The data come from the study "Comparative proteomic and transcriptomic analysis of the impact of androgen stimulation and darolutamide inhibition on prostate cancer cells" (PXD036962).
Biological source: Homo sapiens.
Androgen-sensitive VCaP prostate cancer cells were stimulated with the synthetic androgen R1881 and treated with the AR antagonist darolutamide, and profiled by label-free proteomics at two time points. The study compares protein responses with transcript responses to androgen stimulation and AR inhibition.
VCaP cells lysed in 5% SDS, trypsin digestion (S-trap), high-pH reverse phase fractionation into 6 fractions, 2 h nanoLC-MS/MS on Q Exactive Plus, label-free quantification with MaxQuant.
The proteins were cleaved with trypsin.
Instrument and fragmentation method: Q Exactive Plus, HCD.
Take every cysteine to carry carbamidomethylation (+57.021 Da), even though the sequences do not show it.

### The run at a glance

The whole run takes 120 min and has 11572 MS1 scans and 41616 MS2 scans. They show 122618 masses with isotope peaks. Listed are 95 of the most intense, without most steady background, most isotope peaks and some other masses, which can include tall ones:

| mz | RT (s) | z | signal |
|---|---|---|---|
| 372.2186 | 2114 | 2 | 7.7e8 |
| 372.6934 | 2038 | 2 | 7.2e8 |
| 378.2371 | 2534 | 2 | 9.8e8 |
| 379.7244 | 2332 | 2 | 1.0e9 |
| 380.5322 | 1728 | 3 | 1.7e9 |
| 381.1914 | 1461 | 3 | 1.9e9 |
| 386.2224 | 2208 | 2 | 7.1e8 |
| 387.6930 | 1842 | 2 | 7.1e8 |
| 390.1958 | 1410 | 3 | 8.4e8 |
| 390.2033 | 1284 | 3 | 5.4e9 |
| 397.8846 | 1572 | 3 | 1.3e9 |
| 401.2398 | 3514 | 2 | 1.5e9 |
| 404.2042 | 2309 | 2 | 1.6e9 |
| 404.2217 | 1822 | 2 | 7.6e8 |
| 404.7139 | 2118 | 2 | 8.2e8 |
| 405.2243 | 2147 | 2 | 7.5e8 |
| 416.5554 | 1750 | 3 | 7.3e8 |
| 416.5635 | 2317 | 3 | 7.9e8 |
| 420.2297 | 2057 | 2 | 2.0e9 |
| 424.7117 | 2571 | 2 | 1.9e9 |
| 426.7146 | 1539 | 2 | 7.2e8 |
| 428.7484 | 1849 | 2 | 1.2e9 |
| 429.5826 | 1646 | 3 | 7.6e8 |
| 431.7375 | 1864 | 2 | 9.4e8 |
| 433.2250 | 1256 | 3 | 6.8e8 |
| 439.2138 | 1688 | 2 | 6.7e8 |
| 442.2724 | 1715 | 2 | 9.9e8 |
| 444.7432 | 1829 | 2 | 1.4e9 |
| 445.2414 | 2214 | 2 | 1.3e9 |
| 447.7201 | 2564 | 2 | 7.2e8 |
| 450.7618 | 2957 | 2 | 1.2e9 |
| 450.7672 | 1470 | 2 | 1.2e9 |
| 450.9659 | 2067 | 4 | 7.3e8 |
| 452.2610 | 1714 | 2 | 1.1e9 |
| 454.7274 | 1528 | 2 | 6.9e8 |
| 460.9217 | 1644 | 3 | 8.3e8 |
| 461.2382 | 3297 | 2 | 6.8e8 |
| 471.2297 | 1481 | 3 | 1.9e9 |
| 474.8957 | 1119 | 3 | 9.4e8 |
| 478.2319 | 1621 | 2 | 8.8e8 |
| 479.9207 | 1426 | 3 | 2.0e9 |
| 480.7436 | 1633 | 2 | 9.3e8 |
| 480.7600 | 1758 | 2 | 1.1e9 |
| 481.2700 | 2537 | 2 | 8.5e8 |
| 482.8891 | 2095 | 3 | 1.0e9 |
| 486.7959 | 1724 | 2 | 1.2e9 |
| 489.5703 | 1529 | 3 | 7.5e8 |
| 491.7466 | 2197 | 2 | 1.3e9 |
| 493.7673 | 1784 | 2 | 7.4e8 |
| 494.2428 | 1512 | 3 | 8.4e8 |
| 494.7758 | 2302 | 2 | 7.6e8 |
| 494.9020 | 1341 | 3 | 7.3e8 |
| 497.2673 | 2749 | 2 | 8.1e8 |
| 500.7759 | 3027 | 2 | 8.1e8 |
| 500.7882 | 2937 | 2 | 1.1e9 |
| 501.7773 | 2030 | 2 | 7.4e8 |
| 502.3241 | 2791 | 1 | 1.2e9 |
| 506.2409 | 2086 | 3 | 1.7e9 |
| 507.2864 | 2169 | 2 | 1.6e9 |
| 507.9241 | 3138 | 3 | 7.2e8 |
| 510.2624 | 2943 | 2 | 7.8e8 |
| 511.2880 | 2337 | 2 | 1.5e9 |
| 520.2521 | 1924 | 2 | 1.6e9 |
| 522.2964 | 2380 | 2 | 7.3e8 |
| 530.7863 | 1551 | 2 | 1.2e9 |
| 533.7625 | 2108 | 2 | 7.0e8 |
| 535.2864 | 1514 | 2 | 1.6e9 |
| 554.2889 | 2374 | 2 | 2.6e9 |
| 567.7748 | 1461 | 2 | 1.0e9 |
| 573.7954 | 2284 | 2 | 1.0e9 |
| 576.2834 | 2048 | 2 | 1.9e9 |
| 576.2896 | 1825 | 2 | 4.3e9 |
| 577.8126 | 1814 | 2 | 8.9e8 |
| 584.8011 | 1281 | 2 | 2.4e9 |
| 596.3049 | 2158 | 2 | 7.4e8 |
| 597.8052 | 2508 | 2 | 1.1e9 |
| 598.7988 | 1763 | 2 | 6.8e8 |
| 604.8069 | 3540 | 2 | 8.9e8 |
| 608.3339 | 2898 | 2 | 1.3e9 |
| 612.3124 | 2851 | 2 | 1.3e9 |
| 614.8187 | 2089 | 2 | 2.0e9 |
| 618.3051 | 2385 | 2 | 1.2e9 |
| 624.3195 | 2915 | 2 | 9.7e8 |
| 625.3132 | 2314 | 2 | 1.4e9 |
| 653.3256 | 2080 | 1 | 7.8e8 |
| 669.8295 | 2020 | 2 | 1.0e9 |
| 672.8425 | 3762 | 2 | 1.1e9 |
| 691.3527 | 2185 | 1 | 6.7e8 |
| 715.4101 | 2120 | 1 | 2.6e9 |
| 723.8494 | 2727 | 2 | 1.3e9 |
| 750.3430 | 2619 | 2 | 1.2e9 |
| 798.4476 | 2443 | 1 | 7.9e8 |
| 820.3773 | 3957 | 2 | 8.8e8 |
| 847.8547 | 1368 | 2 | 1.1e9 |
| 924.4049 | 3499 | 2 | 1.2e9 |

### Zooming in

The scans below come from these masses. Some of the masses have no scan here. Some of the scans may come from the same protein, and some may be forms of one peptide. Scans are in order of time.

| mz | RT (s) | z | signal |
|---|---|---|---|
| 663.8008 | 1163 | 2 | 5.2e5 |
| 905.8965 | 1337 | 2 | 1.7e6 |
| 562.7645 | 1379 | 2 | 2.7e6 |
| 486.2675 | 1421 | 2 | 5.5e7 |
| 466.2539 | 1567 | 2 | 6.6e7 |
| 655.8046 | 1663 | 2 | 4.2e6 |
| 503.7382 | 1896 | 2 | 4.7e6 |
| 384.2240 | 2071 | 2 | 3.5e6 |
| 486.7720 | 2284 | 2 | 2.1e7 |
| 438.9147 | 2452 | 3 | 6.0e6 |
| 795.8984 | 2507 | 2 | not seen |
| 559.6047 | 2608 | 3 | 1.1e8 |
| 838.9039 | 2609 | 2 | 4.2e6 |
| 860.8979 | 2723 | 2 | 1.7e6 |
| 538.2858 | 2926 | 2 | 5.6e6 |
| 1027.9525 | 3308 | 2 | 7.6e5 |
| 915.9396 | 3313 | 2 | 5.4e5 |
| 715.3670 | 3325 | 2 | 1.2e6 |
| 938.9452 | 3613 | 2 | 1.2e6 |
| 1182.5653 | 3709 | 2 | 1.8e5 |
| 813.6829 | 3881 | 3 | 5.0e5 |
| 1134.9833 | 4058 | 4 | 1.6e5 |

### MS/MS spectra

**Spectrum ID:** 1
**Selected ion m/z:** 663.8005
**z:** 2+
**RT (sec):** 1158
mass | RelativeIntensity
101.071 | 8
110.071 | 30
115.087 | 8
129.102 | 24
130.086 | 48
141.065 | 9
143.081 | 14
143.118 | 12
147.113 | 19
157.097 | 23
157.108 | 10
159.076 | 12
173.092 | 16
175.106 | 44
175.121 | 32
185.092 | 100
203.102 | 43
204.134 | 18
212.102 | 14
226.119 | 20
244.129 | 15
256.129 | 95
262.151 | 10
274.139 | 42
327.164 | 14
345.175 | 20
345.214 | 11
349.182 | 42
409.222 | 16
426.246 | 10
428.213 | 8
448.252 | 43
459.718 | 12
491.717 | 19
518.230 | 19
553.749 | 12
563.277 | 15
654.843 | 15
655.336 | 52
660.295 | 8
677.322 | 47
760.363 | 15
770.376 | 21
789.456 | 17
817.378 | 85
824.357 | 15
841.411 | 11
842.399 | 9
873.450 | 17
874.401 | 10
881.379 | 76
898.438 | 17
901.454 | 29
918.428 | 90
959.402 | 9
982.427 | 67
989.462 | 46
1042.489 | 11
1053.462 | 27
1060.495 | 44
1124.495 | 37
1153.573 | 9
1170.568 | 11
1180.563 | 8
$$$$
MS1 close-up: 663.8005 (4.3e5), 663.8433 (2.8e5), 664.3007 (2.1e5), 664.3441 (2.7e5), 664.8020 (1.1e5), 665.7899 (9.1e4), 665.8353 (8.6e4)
What it could be:
1) TTAATGM(+15.99)NDVSSR, 0.99
Source protein: Kinesin-like protein KIF16B (KIF16B, Q96L93)
Peaks accounted for:
175.12	y(1)+
262.15	y(2)+
349.18	y(3)+
448.25	y(4)+
563.28	y(5)+
677.32	y(6)+
824.36	y(7)+
881.38	y(8)+
982.43	y(9)+
491.72	y(9)++
1053.46	y(10)+
1124.50	y(11)+
203.10	b(2)+
274.14	b(3)+
345.18	b(4)+
157.11	y(1)-H2O+
660.30	y(6)-NH3+
760.36	y(7)-CH4SO+
817.38	y(8)-CH4SO+
918.43	y(9)-CH4SO+
459.72	y(9)-CH4SO++
989.46	y(10)-CH4SO+
518.23	y(10)-H2O++
1060.50	y(11)-CH4SO+
553.75	y(11)-H2O++
185.09	b(2)-H2O+
256.13	b(3)-H2O+
327.16	b(4)-H2O+
428.21	b(5)-H2O+
175.11	a(2)+
115.09	int. AA-CO
141.07	int. TG-H2O
143.08	int. AA
159.08	int. TG
173.09	int. TA
226.12	int. TAA-H2O
244.13	int. TAA

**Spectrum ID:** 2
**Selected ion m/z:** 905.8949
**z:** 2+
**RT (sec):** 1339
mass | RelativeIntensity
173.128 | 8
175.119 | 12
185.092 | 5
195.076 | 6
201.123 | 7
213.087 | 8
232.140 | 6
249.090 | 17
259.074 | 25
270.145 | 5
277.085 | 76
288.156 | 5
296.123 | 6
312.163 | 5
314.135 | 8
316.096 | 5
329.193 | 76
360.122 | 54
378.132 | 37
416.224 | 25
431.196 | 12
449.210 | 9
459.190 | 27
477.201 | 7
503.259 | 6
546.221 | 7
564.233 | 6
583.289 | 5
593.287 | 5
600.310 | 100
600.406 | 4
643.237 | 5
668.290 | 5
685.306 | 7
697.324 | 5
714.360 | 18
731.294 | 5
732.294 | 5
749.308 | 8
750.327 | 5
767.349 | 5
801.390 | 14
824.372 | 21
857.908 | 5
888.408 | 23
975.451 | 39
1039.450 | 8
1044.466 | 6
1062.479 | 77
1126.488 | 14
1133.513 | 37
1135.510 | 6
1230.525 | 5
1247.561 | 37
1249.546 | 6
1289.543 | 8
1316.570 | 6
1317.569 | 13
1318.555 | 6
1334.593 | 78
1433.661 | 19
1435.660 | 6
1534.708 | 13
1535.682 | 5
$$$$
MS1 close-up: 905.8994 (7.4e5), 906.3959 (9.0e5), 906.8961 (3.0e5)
What it could be:
1) M(+15.99)ETVSNASSSSNPSSPGR, 0.99
Source protein: Sister chromatid cohesion protein PDS5 homolog B (PDS5B, Q9NTI5)
Peaks accounted for:
175.12	y(1)+
232.14	y(2)+
329.19	y(3)+
416.22	y(4)+
503.26	y(5)+
600.31	y(6)+
714.36	y(7)+
801.39	y(8)+
888.41	y(9)+
975.45	y(10)+
1062.48	y(11)+
1133.51	y(12)+
1247.56	y(13)+
1334.59	y(14)+
1433.66	y(15)+
1534.71	y(16)+
277.09	b(2)+
378.13	b(3)+
477.20	b(4)+
564.23	b(5)+
749.31	b(7)+
312.16	y(3)-NH3+
583.29	y(6)-NH3+
697.32	y(7)-NH3+
1044.47	y(11)-H2O+
1230.53	y(13)-NH3+
1316.57	y(14)-H2O+
1317.57	y(14)-NH3+
213.09	b(2)-CH4SO+
259.07	b(2)-H2O+
314.14	b(3)-CH4SO+
360.12	b(3)-H2O+
459.19	b(4)-H2O+
546.22	b(5)-H2O+
732.29	b(7)-NH3+
249.09	a(2)+
173.13	int. TV-CO
185.09	int. PS
201.12	int. TV
270.15	int. TVS-H2O
288.16	int. TVS

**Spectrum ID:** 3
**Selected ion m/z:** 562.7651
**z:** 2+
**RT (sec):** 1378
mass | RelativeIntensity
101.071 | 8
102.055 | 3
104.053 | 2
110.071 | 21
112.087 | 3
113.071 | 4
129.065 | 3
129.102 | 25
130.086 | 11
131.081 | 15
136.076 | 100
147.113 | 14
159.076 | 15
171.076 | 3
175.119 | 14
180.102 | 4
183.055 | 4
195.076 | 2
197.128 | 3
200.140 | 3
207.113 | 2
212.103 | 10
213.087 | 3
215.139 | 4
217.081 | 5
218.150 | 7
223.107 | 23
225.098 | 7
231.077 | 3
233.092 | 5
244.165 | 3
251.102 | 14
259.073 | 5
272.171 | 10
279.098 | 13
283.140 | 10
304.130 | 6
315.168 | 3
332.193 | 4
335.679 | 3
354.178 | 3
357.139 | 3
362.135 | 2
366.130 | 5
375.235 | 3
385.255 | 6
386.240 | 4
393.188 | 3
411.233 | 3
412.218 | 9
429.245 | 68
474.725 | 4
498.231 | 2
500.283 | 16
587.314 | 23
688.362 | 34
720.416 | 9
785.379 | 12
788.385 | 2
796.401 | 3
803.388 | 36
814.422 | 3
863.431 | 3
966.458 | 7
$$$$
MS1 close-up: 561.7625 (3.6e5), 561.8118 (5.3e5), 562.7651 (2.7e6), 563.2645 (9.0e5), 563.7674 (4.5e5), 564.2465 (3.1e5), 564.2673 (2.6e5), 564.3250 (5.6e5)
What it could be:
1) ASYDTSAPNAK, 0.99
Source protein: N(6)-adenosine-methyltransferase non-catalytic subunit METTL14 (METTL14, Q9HCE5)
Peaks accounted for:
147.11	y(1)+
218.15	y(2)+
332.19	y(3)+
429.25	y(4)+
500.28	y(5)+
587.31	y(6)+
688.36	y(7)+
803.39	y(8)+
966.46	y(9)+
159.08	b(2)+
129.10	y(1)-H2O+
130.09	y(1)-NH3+
200.14	y(2)-H2O+
315.17	y(3)-NH3+
411.23	y(4)-H2O+
412.22	y(4)-NH3+
335.68	y(7)-H2O++
785.38	y(8)-H2O+
393.19	y(8)-H2O++
474.73	y(9)-H2O++
304.13	b(3)-H2O+
131.08	a(2)+
212.10	int. PN
217.08	int. DT
223.11	int. SY-CO
233.09	int. SY-H2O
251.10	int. SY
279.10	int. YD
283.14	int. APN
354.18	int. APNA
366.13	int. SYD
136.08	Y immonium

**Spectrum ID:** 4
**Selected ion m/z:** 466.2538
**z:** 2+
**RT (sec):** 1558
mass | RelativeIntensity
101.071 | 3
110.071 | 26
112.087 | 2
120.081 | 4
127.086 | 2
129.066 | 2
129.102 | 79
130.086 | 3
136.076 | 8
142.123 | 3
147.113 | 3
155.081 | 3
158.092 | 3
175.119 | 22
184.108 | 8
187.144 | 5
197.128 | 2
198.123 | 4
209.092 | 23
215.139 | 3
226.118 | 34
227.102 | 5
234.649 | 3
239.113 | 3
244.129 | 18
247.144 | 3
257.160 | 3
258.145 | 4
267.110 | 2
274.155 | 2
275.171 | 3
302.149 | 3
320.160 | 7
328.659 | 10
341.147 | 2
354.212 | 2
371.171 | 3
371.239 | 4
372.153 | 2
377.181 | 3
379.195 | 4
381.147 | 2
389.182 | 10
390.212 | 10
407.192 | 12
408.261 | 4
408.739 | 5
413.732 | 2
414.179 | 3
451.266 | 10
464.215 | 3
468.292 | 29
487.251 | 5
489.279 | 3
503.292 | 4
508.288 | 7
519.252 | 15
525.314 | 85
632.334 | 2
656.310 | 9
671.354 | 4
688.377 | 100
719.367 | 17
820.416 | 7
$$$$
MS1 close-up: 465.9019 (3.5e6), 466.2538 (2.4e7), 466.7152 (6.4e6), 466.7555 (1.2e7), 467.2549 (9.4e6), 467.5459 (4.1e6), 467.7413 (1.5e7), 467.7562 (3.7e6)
What it could be:
1) DKYGPPVR, 0.99
Source protein: Serine/arginine-rich splicing factor 6 (SRSF6, Q13247)
Peaks accounted for:
175.12	y(1)+
371.24	y(3)+
468.29	y(4)+
234.65	y(4)++
525.31	y(5)+
688.38	y(6)+
408.74	y(7)++
244.13	b(2)+
407.19	b(3)+
464.22	b(4)+
379.20	b(7)++
158.09	y(1)-NH3+
257.16	y(2)-NH3+
354.21	y(3)-NH3+
451.27	y(4)-NH3+
508.29	y(5)-NH3+
671.35	y(6)-NH3+
226.12	b(2)-H2O+
227.10	b(2)-NH3+
389.18	b(3)-H2O+
127.09	int. GP-CO
155.08	int. GP
197.13	int. PV
112.09	R-NH3 immonium
136.08	Y immonium

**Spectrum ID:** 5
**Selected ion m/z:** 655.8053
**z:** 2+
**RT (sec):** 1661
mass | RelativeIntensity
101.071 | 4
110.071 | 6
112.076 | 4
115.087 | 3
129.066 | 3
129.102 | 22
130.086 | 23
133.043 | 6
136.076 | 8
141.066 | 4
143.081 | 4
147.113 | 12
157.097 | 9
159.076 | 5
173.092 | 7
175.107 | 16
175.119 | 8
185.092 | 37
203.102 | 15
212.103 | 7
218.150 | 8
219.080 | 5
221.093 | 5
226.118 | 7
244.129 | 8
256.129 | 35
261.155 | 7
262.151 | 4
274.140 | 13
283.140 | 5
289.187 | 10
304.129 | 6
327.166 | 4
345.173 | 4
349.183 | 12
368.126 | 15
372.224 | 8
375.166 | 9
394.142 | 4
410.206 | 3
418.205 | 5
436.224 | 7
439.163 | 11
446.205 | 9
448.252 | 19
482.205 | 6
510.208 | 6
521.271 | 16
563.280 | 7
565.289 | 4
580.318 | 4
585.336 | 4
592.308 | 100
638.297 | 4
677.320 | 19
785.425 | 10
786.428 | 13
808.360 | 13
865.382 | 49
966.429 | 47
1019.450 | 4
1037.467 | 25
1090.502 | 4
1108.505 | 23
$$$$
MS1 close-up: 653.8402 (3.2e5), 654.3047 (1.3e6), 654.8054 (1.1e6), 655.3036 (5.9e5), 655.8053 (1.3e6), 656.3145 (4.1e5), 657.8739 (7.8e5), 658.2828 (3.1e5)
Compared with scan 1, this peptide measures about 15.99 Da lighter. Recurring here: scan 1's b(3)+, b(4)+, y(1)+, y(2)+, y(3)+, y(4)+, y(5)+ and y(6)+. Shifted by that mass: scan 1's y(7)+ to 808.36, y(8)+ to 865.38, y(9)+ to 966.43, y(10)+ to 1037.47, y(11)+ to 1108.51.
What it could be:
1) TTAATGMNDVSSR, 0.99
Source protein: Kinesin-like protein KIF16B (KIF16B, Q96L93)
Peaks accounted for:
175.12	y(1)+
262.15	y(2)+
349.18	y(3)+
448.25	y(4)+
563.28	y(5)+
677.32	y(6)+
808.36	y(7)+
865.38	y(8)+
966.43	y(9)+
1037.47	y(10)+
1108.51	y(11)+
203.10	b(2)+
274.14	b(3)+
345.17	b(4)+
1019.45	y(10)-H2O+
1090.50	y(11)-H2O+
185.09	b(2)-H2O+
256.13	b(3)-H2O+
327.17	b(4)-H2O+
175.11	a(2)+
115.09	int. AA-CO
141.07	int. TG-H2O
143.08	int. AA
159.08	int. TG
173.09	int. TA
226.12	int. TAA-H2O
244.13	int. TAA

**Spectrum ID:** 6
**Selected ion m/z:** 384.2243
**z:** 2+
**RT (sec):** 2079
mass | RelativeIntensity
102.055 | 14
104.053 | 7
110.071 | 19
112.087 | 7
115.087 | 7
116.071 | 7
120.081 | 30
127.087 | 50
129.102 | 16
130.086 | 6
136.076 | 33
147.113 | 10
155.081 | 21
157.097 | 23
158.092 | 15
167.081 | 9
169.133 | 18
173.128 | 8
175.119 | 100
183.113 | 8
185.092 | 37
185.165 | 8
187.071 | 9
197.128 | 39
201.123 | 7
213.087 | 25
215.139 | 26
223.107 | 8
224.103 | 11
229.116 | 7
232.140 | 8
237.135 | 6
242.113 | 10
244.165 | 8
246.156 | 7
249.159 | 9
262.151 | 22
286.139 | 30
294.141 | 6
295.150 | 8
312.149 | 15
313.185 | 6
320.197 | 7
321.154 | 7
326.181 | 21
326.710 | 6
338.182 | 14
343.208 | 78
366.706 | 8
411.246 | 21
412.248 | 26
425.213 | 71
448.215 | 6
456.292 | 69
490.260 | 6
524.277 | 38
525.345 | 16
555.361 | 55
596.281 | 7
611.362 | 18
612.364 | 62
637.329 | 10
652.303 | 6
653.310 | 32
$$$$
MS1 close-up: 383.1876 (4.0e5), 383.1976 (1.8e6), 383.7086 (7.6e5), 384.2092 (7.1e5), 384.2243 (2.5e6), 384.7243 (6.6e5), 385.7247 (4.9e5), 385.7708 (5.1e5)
What it could be:
1) DPVLPAR, 0.99
Source protein: Sister chromatid cohesion protein PDS5 homolog B (PDS5B, Q9NTI5)
Peaks accounted for:
175.12	y(1)+
246.16	y(2)+
343.21	y(3)+
456.29	y(4)+
555.36	y(5)+
326.71	y(6)++
213.09	b(2)+
158.09	y(1)-NH3+
326.18	y(3)-NH3+
294.14	b(3)-H2O+
185.09	a(2)+
112.09	R-NH3 immonium

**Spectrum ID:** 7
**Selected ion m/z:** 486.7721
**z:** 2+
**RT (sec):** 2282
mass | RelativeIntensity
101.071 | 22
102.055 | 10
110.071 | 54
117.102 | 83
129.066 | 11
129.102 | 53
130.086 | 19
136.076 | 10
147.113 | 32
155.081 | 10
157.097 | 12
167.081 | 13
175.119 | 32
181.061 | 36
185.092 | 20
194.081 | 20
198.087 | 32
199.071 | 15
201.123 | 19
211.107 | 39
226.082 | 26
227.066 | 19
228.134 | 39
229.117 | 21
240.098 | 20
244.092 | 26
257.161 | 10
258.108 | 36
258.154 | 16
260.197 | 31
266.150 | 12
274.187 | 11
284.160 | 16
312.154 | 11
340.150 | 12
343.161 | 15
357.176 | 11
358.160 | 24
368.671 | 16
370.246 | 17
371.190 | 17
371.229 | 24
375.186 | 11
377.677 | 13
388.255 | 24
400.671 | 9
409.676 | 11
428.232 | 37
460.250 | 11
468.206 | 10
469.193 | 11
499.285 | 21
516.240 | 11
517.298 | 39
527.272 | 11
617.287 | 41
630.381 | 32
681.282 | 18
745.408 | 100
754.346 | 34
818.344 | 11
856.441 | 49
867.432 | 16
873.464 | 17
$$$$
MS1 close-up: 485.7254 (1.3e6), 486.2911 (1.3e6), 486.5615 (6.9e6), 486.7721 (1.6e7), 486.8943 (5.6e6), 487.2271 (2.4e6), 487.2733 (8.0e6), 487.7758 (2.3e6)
What it could be:
1) VQDIEQLK, 0.99
Source protein: Sister chromatid cohesion protein PDS5 homolog B (PDS5B, Q9NTI5)
Peaks accounted for:
147.11	y(1)+
260.20	y(2)+
388.26	y(3)+
517.30	y(4)+
630.38	y(5)+
745.41	y(6)+
873.46	y(7)+
228.13	b(2)+
343.16	b(3)+
129.10	y(1)-H2O+
130.09	y(1)-NH3+
370.25	y(3)-H2O+
371.23	y(3)-NH3+
499.29	y(4)-H2O+
856.44	y(7)-NH3+
428.23	y(7)-H2O++
211.11	b(2)-NH3+
340.15	int. DIE-H2O
357.18	int. QDI
358.16	int. DIE
371.19	int. IEQ
101.07	Q immonium
102.06	E immonium

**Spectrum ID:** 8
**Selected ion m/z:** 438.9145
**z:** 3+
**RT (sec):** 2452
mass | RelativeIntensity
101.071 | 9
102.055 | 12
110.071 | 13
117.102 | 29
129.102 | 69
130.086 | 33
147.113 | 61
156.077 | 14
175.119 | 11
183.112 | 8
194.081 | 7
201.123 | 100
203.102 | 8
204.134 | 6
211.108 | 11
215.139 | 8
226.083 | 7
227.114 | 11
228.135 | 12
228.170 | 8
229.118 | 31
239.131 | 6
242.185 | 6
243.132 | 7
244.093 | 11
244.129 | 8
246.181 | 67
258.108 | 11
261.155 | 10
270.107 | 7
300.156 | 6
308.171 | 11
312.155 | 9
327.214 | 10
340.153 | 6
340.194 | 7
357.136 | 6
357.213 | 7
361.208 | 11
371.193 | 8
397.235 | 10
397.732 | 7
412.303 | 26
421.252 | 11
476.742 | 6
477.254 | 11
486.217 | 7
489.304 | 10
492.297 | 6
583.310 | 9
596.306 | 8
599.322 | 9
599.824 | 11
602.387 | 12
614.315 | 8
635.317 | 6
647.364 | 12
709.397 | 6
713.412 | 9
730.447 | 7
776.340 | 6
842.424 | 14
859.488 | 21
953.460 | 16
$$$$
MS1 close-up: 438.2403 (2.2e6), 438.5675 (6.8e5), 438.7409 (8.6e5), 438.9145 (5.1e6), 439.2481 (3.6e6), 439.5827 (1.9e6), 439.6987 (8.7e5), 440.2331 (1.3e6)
Against scan 7, the neutral mass is about 342.19 Da heavier. Recurring here: scan 7's b(2)+ and y(1)+. Shifted by that mass: that scan's y(2)+ to 602.39 (y(5)+ here), y(3)+ to 730.45 (y(6)+ here), y(4)+ to 859.49 (y(7)+ here).
What it could be:
1) VQDIEQLKDVK, 0.99
Source protein: Sister chromatid cohesion protein PDS5 homolog B (PDS5B, Q9NTI5)
Peaks accounted for:
147.11	y(1)+
246.18	y(2)+
361.21	y(3)+
489.30	y(4)+
602.39	y(5)+
730.45	y(6)+
859.49	y(7)+
228.14	b(2)+
129.10	y(1)-H2O+
130.09	y(1)-NH3+
228.17	y(2)-H2O+
713.41	y(6)-NH3+
357.21	y(6)-NH3++
599.32	y(10)-H2O++
599.82	y(10)-NH3++
211.11	b(2)-NH3+
371.19	int. IEQ
486.22	int. QDIE
101.07	Q immonium
102.06	E immonium

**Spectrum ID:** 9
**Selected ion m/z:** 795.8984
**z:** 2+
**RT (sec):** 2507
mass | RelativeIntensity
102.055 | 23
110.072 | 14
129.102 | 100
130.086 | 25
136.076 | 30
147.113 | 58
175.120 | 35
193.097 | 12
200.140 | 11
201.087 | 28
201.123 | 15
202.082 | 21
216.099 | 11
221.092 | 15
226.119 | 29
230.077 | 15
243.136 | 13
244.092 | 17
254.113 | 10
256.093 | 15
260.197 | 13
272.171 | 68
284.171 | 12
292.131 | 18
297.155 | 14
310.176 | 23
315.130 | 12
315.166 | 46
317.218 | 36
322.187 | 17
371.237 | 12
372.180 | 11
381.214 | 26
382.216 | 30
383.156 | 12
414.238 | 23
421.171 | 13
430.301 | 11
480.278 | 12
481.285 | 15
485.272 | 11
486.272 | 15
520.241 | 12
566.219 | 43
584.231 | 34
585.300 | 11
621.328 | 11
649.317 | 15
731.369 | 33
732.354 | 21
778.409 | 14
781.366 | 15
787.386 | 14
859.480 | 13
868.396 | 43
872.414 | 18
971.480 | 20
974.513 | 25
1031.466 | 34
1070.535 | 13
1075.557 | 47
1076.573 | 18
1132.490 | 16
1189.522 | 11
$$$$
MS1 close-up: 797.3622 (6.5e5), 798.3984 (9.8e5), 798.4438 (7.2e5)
What it could be:
1) GSENKTDLDNSIGIK, 0.90
Source protein: ESF1 homolog (ESF1, Q9H501)
Peaks accounted for:
147.11	y(1)+
260.20	y(2)+
317.22	y(3)+
430.30	y(4)+
859.48	y(8)+
974.51	y(9)+
1075.56	y(10)+
129.10	y(1)-H2O+
130.09	y(1)-NH3+
256.09	b(3)-H2O+
787.39	precursor-NH3++
102.06	E immonium

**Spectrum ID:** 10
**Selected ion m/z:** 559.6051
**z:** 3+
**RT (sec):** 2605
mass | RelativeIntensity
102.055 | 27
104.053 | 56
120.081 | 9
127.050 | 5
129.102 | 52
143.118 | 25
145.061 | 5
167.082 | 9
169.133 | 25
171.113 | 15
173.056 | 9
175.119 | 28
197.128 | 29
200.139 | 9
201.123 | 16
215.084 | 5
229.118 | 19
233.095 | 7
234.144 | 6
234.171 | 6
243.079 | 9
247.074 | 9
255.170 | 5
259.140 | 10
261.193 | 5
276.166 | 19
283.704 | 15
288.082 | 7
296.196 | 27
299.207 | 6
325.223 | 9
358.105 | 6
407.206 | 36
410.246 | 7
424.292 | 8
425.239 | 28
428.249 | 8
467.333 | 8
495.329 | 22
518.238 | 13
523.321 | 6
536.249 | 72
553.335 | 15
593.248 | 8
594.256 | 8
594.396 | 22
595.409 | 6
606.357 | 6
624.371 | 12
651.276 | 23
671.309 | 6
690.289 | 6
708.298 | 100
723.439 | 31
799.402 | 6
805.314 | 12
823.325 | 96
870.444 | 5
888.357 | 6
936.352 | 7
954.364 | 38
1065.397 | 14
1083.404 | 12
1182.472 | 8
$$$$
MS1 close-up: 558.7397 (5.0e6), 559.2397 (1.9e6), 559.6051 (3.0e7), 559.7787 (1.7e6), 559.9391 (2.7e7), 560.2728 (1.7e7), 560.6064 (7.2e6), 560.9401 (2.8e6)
What it could be:
1) VAKPVVEMDGDEMTR, 0.99
Source protein: Isocitrate dehydrogenase [NADP], mitochondrial (IDH2, P48735)
Peaks accounted for:
175.12	y(1)+
276.17	y(2)+
407.21	y(3)+
536.25	y(4)+
651.28	y(5)+
708.30	y(6)+
823.33	y(7)+
954.36	y(8)+
1083.40	y(9)+
1182.47	y(10)+
171.11	b(2)+
299.21	b(3)+
495.33	b(5)+
594.40	b(6)+
723.44	b(7)+
259.14	y(2)-NH3+
518.24	y(4)-H2O+
690.29	y(6)-H2O+
805.31	y(7)-H2O+
936.35	y(8)-H2O+
1065.40	y(9)-H2O+
143.12	a(2)+
467.33	a(5)+
145.06	int. DG-CO
169.13	int. PV-CO
173.06	int. DG
197.13	int. PV
200.14	int. AK
201.12	int. VE-CO
215.08	int. MT-H2O
229.12	int. VE
233.10	int. MT
247.07	int. MD
288.08	int. DGD
296.20	int. PVV
325.22	int. KPV
424.29	int. KPVV
425.24	int. PVVE
671.31	int. PVVEMD
102.06	E immonium
104.05	M immonium

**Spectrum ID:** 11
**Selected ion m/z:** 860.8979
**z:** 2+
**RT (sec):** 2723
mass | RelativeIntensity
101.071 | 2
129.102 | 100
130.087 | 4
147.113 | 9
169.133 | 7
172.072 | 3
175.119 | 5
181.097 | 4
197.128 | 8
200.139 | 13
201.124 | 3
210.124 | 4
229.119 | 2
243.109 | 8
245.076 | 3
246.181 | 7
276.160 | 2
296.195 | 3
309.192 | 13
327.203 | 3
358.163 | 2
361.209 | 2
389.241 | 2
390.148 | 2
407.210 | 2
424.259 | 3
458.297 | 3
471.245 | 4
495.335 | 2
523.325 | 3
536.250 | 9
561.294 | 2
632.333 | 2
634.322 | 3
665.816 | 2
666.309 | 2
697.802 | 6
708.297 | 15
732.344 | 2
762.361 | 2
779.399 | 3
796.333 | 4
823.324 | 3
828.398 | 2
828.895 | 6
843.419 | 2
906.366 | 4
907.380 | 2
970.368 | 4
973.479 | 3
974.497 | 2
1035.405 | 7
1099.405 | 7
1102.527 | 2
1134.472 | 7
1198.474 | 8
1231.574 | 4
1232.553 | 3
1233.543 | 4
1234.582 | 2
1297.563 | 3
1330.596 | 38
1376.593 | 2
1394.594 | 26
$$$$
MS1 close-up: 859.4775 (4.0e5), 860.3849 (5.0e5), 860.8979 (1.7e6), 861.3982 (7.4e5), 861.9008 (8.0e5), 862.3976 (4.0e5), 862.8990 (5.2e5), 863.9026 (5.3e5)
Relative to scan 10, the neutral mass is about 43.99 Da heavier. Recurring here: that scan's y(1)+, y(3)+, y(4)+, y(6)+ and y(7)+.
What it could be:
1) (+27.99)-VAKPVVEM(+15.99)DGDEMTR, 0.70
2) VAK(+27.99)PVVEM(+15.99)DGDEMTR, 0.10
The peaks do not settle the modification site.
Source protein: Isocitrate dehydrogenase [NADP], mitochondrial (IDH2, P48735), if the peptide is right
Peaks accounted for (top candidate):
175.12	y(1)+
407.21	y(3)+
536.25	y(4)+
708.30	y(6)+
823.32	y(7)+
970.37	y(8)+
1099.41	y(9)+
1198.47	y(10)+
1394.59	y(12)+
697.80	y(12)++
327.20	b(3)+
424.26	b(4)+
523.33	b(5)+
906.37	y(8)-CH4SO+
1035.41	y(9)-CH4SO+
1134.47	y(10)-CH4SO+
1233.54	y(11)-CH4SO+
1330.60	y(12)-CH4SO+
1376.59	y(12)-H2O+
181.10	b(2)-H2O+
309.19	b(3)-H2O+
828.90	precursor-CH4SO++
296.20	int. PVV

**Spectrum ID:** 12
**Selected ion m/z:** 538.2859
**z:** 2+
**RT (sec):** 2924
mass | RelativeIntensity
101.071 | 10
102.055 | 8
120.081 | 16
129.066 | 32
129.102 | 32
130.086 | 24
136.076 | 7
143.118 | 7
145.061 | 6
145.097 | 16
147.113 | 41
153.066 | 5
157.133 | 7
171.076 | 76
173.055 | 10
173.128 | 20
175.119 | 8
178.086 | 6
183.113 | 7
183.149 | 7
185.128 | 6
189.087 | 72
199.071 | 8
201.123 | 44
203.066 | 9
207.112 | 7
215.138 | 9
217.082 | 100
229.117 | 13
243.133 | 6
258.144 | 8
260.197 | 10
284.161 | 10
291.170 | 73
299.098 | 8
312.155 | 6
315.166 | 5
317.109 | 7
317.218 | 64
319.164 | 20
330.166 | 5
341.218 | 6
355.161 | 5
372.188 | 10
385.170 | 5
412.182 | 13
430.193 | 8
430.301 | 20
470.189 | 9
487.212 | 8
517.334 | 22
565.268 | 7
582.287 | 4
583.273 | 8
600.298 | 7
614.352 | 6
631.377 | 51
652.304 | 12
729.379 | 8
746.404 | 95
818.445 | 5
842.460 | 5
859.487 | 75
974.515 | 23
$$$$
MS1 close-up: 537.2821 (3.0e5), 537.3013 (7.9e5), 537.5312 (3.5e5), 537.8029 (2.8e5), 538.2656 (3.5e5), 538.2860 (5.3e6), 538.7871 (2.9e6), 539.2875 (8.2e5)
Relative to scan 9, the neutral mass is about 515.23 Da lighter. Recurring here: that scan's y(1)+, y(2)+, y(3)+, y(4)+, y(8)+ and y(9)+.
What it could be:
1) TDLDNSIGIK, 0.99
Source protein: ESF1 homolog (ESF1, Q9H501)
Peaks accounted for:
147.11	y(1)+
260.20	y(2)+
317.22	y(3)+
430.30	y(4)+
517.33	y(5)+
631.38	y(6)+
746.40	y(7)+
859.49	y(8)+
974.52	y(9)+
217.08	b(2)+
330.17	b(3)+
129.10	y(1)-H2O+
130.09	y(1)-NH3+
614.35	y(6)-NH3+
729.38	y(7)-NH3+
842.46	y(8)-NH3+
199.07	b(2)-H2O+
312.16	b(3)-H2O+
189.09	a(2)+
173.13	int. SI-CO
183.11	int. SI-H2O
201.12	int. SI
229.12	int. DL
258.14	int. SIG
299.10	int. DNS-H2O
315.17	int. NSI
317.11	int. DNS
372.19	int. NSIG
430.19	int. LDNS

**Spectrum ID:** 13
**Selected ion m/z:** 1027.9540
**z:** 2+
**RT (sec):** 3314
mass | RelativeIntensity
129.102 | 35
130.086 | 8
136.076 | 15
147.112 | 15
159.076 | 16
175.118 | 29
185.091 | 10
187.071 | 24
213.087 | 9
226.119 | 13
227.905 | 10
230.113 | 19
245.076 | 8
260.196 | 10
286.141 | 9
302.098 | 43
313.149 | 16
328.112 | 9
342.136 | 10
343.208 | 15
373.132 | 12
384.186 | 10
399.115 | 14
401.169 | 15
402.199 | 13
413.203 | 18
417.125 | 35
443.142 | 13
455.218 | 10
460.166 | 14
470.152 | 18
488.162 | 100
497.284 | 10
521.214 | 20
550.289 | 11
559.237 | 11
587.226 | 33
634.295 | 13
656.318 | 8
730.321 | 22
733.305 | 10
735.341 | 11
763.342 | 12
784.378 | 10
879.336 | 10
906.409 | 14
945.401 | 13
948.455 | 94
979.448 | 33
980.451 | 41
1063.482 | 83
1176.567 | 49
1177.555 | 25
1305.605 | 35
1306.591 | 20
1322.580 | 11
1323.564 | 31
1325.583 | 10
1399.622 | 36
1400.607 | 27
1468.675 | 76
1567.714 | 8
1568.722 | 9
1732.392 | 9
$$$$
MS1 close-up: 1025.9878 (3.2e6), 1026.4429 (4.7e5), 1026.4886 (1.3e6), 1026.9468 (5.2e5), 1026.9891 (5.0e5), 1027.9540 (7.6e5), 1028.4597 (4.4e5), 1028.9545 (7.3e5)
What it could be:
1) DADDAVYELN(+0.98)GKELCGER, 0.99
Source protein: Serine/arginine-rich splicing factor 6 (SRSF6, Q13247)
Peaks accounted for:
175.12	y(1)+
521.21	y(4)+
634.30	y(5)+
763.34	y(6)+
948.46	y(8)+
1063.48	y(9)+
1176.57	y(10)+
1305.61	y(11)+
1468.68	y(12)+
784.38	y(13)++
187.07	b(2)+
302.10	b(3)+
417.13	b(4)+
488.16	b(5)+
587.23	b(6)+
879.34	b(8)+
399.12	b(4)-H2O+
470.15	b(5)-H2O+
159.08	a(2)+
460.17	a(5)+
559.24	a(6)+
286.14	int. DAV
373.13	int. ADDA
401.17	int. DDAV
136.08	Y immonium

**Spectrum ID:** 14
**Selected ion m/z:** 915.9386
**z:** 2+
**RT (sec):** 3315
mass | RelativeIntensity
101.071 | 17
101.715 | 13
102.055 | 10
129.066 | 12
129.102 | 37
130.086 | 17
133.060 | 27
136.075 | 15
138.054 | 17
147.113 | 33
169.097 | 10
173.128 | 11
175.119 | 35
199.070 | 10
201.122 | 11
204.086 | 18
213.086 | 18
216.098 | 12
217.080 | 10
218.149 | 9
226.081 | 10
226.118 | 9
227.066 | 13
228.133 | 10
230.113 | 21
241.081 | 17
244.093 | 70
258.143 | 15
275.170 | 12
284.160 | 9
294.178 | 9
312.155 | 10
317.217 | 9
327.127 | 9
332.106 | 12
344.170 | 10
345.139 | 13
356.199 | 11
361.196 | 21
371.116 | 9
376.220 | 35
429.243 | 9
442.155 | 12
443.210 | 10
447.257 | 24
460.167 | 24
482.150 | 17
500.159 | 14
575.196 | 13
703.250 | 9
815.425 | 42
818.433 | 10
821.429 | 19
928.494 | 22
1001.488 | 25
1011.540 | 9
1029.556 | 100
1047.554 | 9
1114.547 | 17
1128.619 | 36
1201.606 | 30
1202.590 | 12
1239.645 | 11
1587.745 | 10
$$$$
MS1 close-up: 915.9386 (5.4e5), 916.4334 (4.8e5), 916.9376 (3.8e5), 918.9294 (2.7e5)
What it could be:
1) DQTDDQVTID(-18.01)SALATQK, 0.65
2) DQTDDQVTIDS(-18.01)ALATQK, 0.20
The peaks do not settle the modification site.
Source protein: Isocitrate dehydrogenase [NADP], mitochondrial (IDH2, P48735)
Peaks accounted for (top candidate):
147.11	y(1)+
275.17	y(2)+
376.22	y(3)+
447.26	y(4)+
815.43	y(8)+
928.49	y(9)+
1029.56	y(10)+
1128.62	y(11)+
244.09	b(2)+
345.14	b(3)+
460.17	b(4)+
575.20	b(5)+
703.25	b(6)+
129.10	y(1)-H2O+
130.09	y(1)-NH3+
258.14	y(2)-NH3+
429.24	y(4)-H2O+
1011.54	y(10)-H2O+
1239.65	y(12)-NH3+
226.08	b(2)-H2O+
227.07	b(2)-NH3+
327.13	b(3)-H2O+
442.16	b(4)-H2O+
216.10	a(2)+
173.13	int. VT-CO
199.07	int. TD-H2O
201.12	int. VT
217.08	int. TD
228.13	int. QV
230.11	int. QT
312.16	int. TID(-18.01)
332.11	int. TDD
101.07	Q immonium

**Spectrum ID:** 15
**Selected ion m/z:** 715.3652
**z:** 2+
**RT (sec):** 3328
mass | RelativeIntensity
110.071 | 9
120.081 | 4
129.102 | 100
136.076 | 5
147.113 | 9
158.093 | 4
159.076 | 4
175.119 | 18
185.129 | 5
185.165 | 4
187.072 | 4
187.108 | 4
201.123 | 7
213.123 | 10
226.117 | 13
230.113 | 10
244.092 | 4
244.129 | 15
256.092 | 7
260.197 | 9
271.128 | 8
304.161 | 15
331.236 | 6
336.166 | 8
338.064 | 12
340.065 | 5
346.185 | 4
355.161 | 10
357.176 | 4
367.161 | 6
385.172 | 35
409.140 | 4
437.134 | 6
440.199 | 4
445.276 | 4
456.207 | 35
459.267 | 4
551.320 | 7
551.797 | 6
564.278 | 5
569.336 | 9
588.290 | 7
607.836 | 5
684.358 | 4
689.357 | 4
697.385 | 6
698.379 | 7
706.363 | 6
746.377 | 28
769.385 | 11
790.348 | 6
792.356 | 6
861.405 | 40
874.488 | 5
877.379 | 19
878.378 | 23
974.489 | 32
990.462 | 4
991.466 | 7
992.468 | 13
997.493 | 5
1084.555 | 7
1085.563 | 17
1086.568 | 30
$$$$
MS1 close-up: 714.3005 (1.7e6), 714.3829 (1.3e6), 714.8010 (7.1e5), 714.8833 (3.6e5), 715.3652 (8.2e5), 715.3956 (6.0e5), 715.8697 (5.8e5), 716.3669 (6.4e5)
What it could be:
1) (+27.99)-ALDKLDGTEINGR, 0.80
Source protein: Serine/arginine-rich splicing factor 6 (SRSF6, Q13247), if the peptide is right
Peaks accounted for:
175.12	y(1)+
346.19	y(3)+
459.27	y(4)+
689.36	y(6)+
746.38	y(7)+
861.41	y(8)+
974.49	y(9)+
551.80	y(10)++
213.12	b(2)+
569.34	b(5)+
684.36	b(6)+
1084.56	b(10)+
158.09	y(1)-NH3+
1085.56	y(10)-NH3+
551.32	b(5)-H2O+
185.13	a(2)+
706.36	precursor-H2O++
357.18	int. EIN

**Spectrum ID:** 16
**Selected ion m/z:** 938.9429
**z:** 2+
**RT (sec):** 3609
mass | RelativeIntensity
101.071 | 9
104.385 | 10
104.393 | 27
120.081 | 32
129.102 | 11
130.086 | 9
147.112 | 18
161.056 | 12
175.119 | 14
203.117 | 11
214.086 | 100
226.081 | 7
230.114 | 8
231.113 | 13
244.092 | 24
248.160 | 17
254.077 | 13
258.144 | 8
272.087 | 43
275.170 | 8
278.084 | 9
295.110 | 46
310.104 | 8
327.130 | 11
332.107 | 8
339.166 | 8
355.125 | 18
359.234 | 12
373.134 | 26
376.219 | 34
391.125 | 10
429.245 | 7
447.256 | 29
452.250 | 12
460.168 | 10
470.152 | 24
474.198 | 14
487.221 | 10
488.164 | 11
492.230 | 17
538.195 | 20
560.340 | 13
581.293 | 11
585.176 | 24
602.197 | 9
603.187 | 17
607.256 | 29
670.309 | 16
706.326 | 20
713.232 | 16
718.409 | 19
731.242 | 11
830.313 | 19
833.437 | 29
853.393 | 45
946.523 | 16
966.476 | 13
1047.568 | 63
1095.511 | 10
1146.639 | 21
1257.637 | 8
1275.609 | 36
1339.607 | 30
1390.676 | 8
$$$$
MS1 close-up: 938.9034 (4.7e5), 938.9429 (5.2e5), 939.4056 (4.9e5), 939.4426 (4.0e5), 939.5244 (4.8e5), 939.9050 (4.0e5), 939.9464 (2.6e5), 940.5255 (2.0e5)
What it could be:
1) (+27.99)-DQTDDQVTIDSALATQK, 0.85
Source protein: Isocitrate dehydrogenase [NADP], mitochondrial (IDH2, P48735)
Peaks accounted for:
147.11	y(1)+
275.17	y(2)+
376.22	y(3)+
447.26	y(4)+
560.34	y(5)+
718.41	y(7)+
833.44	y(8)+
946.52	y(9)+
1047.57	y(10)+
1146.64	y(11)+
272.09	b(2)+
373.13	b(3)+
488.16	b(4)+
603.19	b(5)+
731.24	b(6)+
830.31	b(7)+
129.10	y(1)-H2O+
130.09	y(1)-NH3+
258.14	y(2)-NH3+
429.25	y(4)-H2O+
254.08	b(2)-H2O+
355.13	b(3)-H2O+
470.15	b(4)-H2O+
585.18	b(5)-H2O+
713.23	b(6)-H2O+
244.09	a(2)+
460.17	a(4)+
230.11	int. QT
332.11	int. TDD
101.07	Q immonium

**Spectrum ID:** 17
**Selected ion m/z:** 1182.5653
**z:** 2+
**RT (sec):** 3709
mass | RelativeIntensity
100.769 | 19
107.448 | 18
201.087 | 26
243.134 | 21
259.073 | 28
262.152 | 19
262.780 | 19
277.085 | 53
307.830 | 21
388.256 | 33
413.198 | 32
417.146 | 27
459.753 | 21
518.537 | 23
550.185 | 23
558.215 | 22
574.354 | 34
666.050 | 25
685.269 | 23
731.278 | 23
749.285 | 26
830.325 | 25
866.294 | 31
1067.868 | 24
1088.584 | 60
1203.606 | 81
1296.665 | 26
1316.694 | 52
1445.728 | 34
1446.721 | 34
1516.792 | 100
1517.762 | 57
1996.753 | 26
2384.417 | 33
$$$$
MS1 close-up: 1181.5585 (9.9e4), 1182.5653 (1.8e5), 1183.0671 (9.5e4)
What it could be:
1) M(+15.99)ESADQAVAELN(+0.98)GTQVESVQLK, 0.90
Source protein: Negative elongation factor E (NELFE, P18615)
Peaks accounted for:
388.26	y(3)+
574.35	y(5)+
1088.58	y(10)+
1203.61	y(11)+
1316.69	y(12)+
1445.73	y(13)+
1516.79	y(14)+
277.09	b(2)+
550.19	b(5)+
749.29	b(7)+
259.07	b(2)-H2O+
417.15	b(4)-H2O+
731.28	b(7)-H2O+
830.33	b(8)-H2O+
201.09	int. AE
243.13	int. EL
1446.72	y(13)+ 13C

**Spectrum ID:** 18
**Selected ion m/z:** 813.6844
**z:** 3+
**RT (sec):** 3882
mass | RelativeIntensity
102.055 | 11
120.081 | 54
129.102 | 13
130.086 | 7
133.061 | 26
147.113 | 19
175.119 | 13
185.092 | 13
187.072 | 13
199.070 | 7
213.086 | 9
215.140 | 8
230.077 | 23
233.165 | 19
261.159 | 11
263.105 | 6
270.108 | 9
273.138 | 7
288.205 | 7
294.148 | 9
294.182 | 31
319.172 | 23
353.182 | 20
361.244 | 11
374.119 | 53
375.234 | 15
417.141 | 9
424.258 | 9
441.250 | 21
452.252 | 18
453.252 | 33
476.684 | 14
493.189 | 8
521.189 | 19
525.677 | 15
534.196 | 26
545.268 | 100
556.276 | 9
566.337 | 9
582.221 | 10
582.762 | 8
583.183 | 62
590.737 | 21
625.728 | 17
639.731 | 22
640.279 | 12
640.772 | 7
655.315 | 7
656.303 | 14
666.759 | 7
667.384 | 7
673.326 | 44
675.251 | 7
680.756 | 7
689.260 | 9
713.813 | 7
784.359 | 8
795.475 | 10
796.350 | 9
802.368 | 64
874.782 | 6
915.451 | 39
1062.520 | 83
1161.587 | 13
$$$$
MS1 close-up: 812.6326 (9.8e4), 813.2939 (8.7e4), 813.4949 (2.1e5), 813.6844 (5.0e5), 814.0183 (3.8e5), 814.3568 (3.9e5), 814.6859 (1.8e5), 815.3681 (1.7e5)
What it could be:
1) DPGM(+15.99)S(+79.97)QSHNDLVFLEQPEGSR, 0.50
2) DPGM(+15.99)SQS(+79.97)HNDLVFLEQPEGSR, 0.45
The peaks do not settle the modification site.
Source protein: C2 domain-containing protein 2 (C2CD2, Q9Y426)
Peaks accounted for (top candidate):
175.12	y(1)+
319.17	y(3)+
545.27	y(5)+
273.14	y(5)++
673.33	y(6)+
802.37	y(7)+
915.45	y(8)+
1062.52	y(9)+
1161.59	y(10)+
213.09	b(2)+
270.11	b(3)+
417.14	b(4)+
583.18	b(10)++
639.73	b(11)++
689.26	b(12)++
655.32	y(6)-H2O+
656.30	y(6)-NH3+
784.36	y(7)-H2O+
476.68	b(9)-H3PO4++
534.20	b(10)-H3PO4++
590.74	b(11)-H3PO4++
713.81	b(13)-H3PO4++
185.09	a(2)+
187.07	int. EG
230.08	int. ND
233.17	int. FL-CO
261.16	int. FL
102.06	E immonium
120.08	F immonium

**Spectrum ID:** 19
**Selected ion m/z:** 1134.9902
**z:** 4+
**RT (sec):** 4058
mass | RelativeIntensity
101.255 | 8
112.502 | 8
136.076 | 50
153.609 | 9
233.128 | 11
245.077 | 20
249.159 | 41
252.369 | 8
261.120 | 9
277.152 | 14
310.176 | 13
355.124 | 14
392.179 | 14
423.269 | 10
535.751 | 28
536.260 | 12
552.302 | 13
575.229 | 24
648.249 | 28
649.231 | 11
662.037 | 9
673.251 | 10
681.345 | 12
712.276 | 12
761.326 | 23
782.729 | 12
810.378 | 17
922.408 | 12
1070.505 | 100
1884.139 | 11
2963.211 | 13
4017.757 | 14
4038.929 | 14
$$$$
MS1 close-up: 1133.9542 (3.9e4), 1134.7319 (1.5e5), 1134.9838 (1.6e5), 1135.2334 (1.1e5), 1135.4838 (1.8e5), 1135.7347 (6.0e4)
What it could be:
1) YLDEGETDEDKMEEYKDELEM(+15.99)QQDEENLPYEEEIYK selected as M+2, 0.30
2) YLDEGETDEDKM(+15.99)EEYKDELEMQQDEENLPYEEEIYK selected as M+2, 0.25
The peaks do not settle the modification site.
Source protein: N(6)-adenosine-methyltransferase non-catalytic subunit METTL14 (METTL14, Q9HCE5), if the peptide is right
Peaks accounted for (top candidate):
310.18	y(2)+
552.30	y(4)+
681.35	y(5)+
810.38	y(6)+
1070.51	y(8)+
535.75	y(8)++
277.15	b(2)+
392.18	b(3)+
2963.21	b(24)-NH3+
249.16	a(2)+
233.13	int. PY-CO
245.08	int. DE
261.12	int. PY
648.25	int. PYEEE
136.08	Y immonium

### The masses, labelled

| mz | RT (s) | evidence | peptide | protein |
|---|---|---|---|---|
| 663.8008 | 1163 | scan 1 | TTAATGM(+15.99)NDVSSR | KIF16B |
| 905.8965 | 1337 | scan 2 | M(+15.99)ETVSNASSSSNPSSPGR | PDS5B |
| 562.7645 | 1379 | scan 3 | ASYDTSAPNAK | METTL14 |
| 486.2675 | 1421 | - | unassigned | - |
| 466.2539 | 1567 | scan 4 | DKYGPPVR | SRSF6 |
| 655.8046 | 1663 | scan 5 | TTAATGMNDVSSR | KIF16B |
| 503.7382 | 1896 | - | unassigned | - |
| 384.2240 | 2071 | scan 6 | DPVLPAR | PDS5B |
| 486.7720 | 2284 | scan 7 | VQDIEQLK | PDS5B |
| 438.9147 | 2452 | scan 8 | VQDIEQLKDVK | PDS5B |
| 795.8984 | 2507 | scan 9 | GSENKTDLDNSIGIK | ESF1 |
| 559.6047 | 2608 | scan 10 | VAKPVVEMDGDEMTR | IDH2 |
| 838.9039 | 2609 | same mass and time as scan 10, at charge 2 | VAKPVVEMDGDEMTR | IDH2 |
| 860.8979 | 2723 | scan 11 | (+27.99)-VAKPVVEM(+15.99)DGDEMTR (uncertain) | IDH2, if the peptide is right |
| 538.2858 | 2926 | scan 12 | TDLDNSIGIK | ESF1 |
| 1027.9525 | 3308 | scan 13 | DADDAVYELN(+0.98)GKELCGER | SRSF6 |
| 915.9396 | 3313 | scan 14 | DQTDDQVTID(-18.01)SALATQK (site uncertain) | IDH2 |
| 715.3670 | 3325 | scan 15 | (+27.99)-ALDKLDGTEINGR (uncertain) | SRSF6, if the peptide is right |
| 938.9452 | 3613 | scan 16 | (+27.99)-DQTDDQVTIDSALATQK | IDH2 |
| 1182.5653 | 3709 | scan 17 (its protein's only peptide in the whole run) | M(+15.99)ESADQAVAELN(+0.98)GTQVESVQLK | NELFE (rests on one peptide) |
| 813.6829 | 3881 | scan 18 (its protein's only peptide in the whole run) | DPGM(+15.99)S(+79.97)QSHNDLVFLEQPEGSR (site uncertain) | C2CD2 (rests on one peptide) |
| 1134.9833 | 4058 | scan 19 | YLDEGETDEDKMEEYKDELEM(+15.99)QQDEENLPYEEEIYK selected as M+2 (only a guess) | METTL14, if the peptide is right |

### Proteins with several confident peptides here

- Scans 2, 6, 7 and 8: 4 peptides of Sister chromatid cohesion protein PDS5 homolog B (PDS5B, Q9NTI5). These scans cover residues 1008-1018, 1090-1096 and 1152-1169 of its 1447 residues.
- Scans 4 and 13: 2 peptides of Serine/arginine-rich splicing factor 6 (SRSF6, Q13247). These scans cover residues 47-64 and 100-107 of its 344 residues. Scan 15 may belong here too.
- Scans 9 and 12: 2 peptides of ESF1 homolog (ESF1, Q9H501). These scans cover residues 124-138 of its 851 residues.
- Scans 10, 14 and 16: 2 peptides of Isocitrate dehydrogenase [NADP], mitochondrial (IDH2, P48735). These scans cover residues 46-60 and 90-106 of its 452 residues. Scan 11 may belong here too.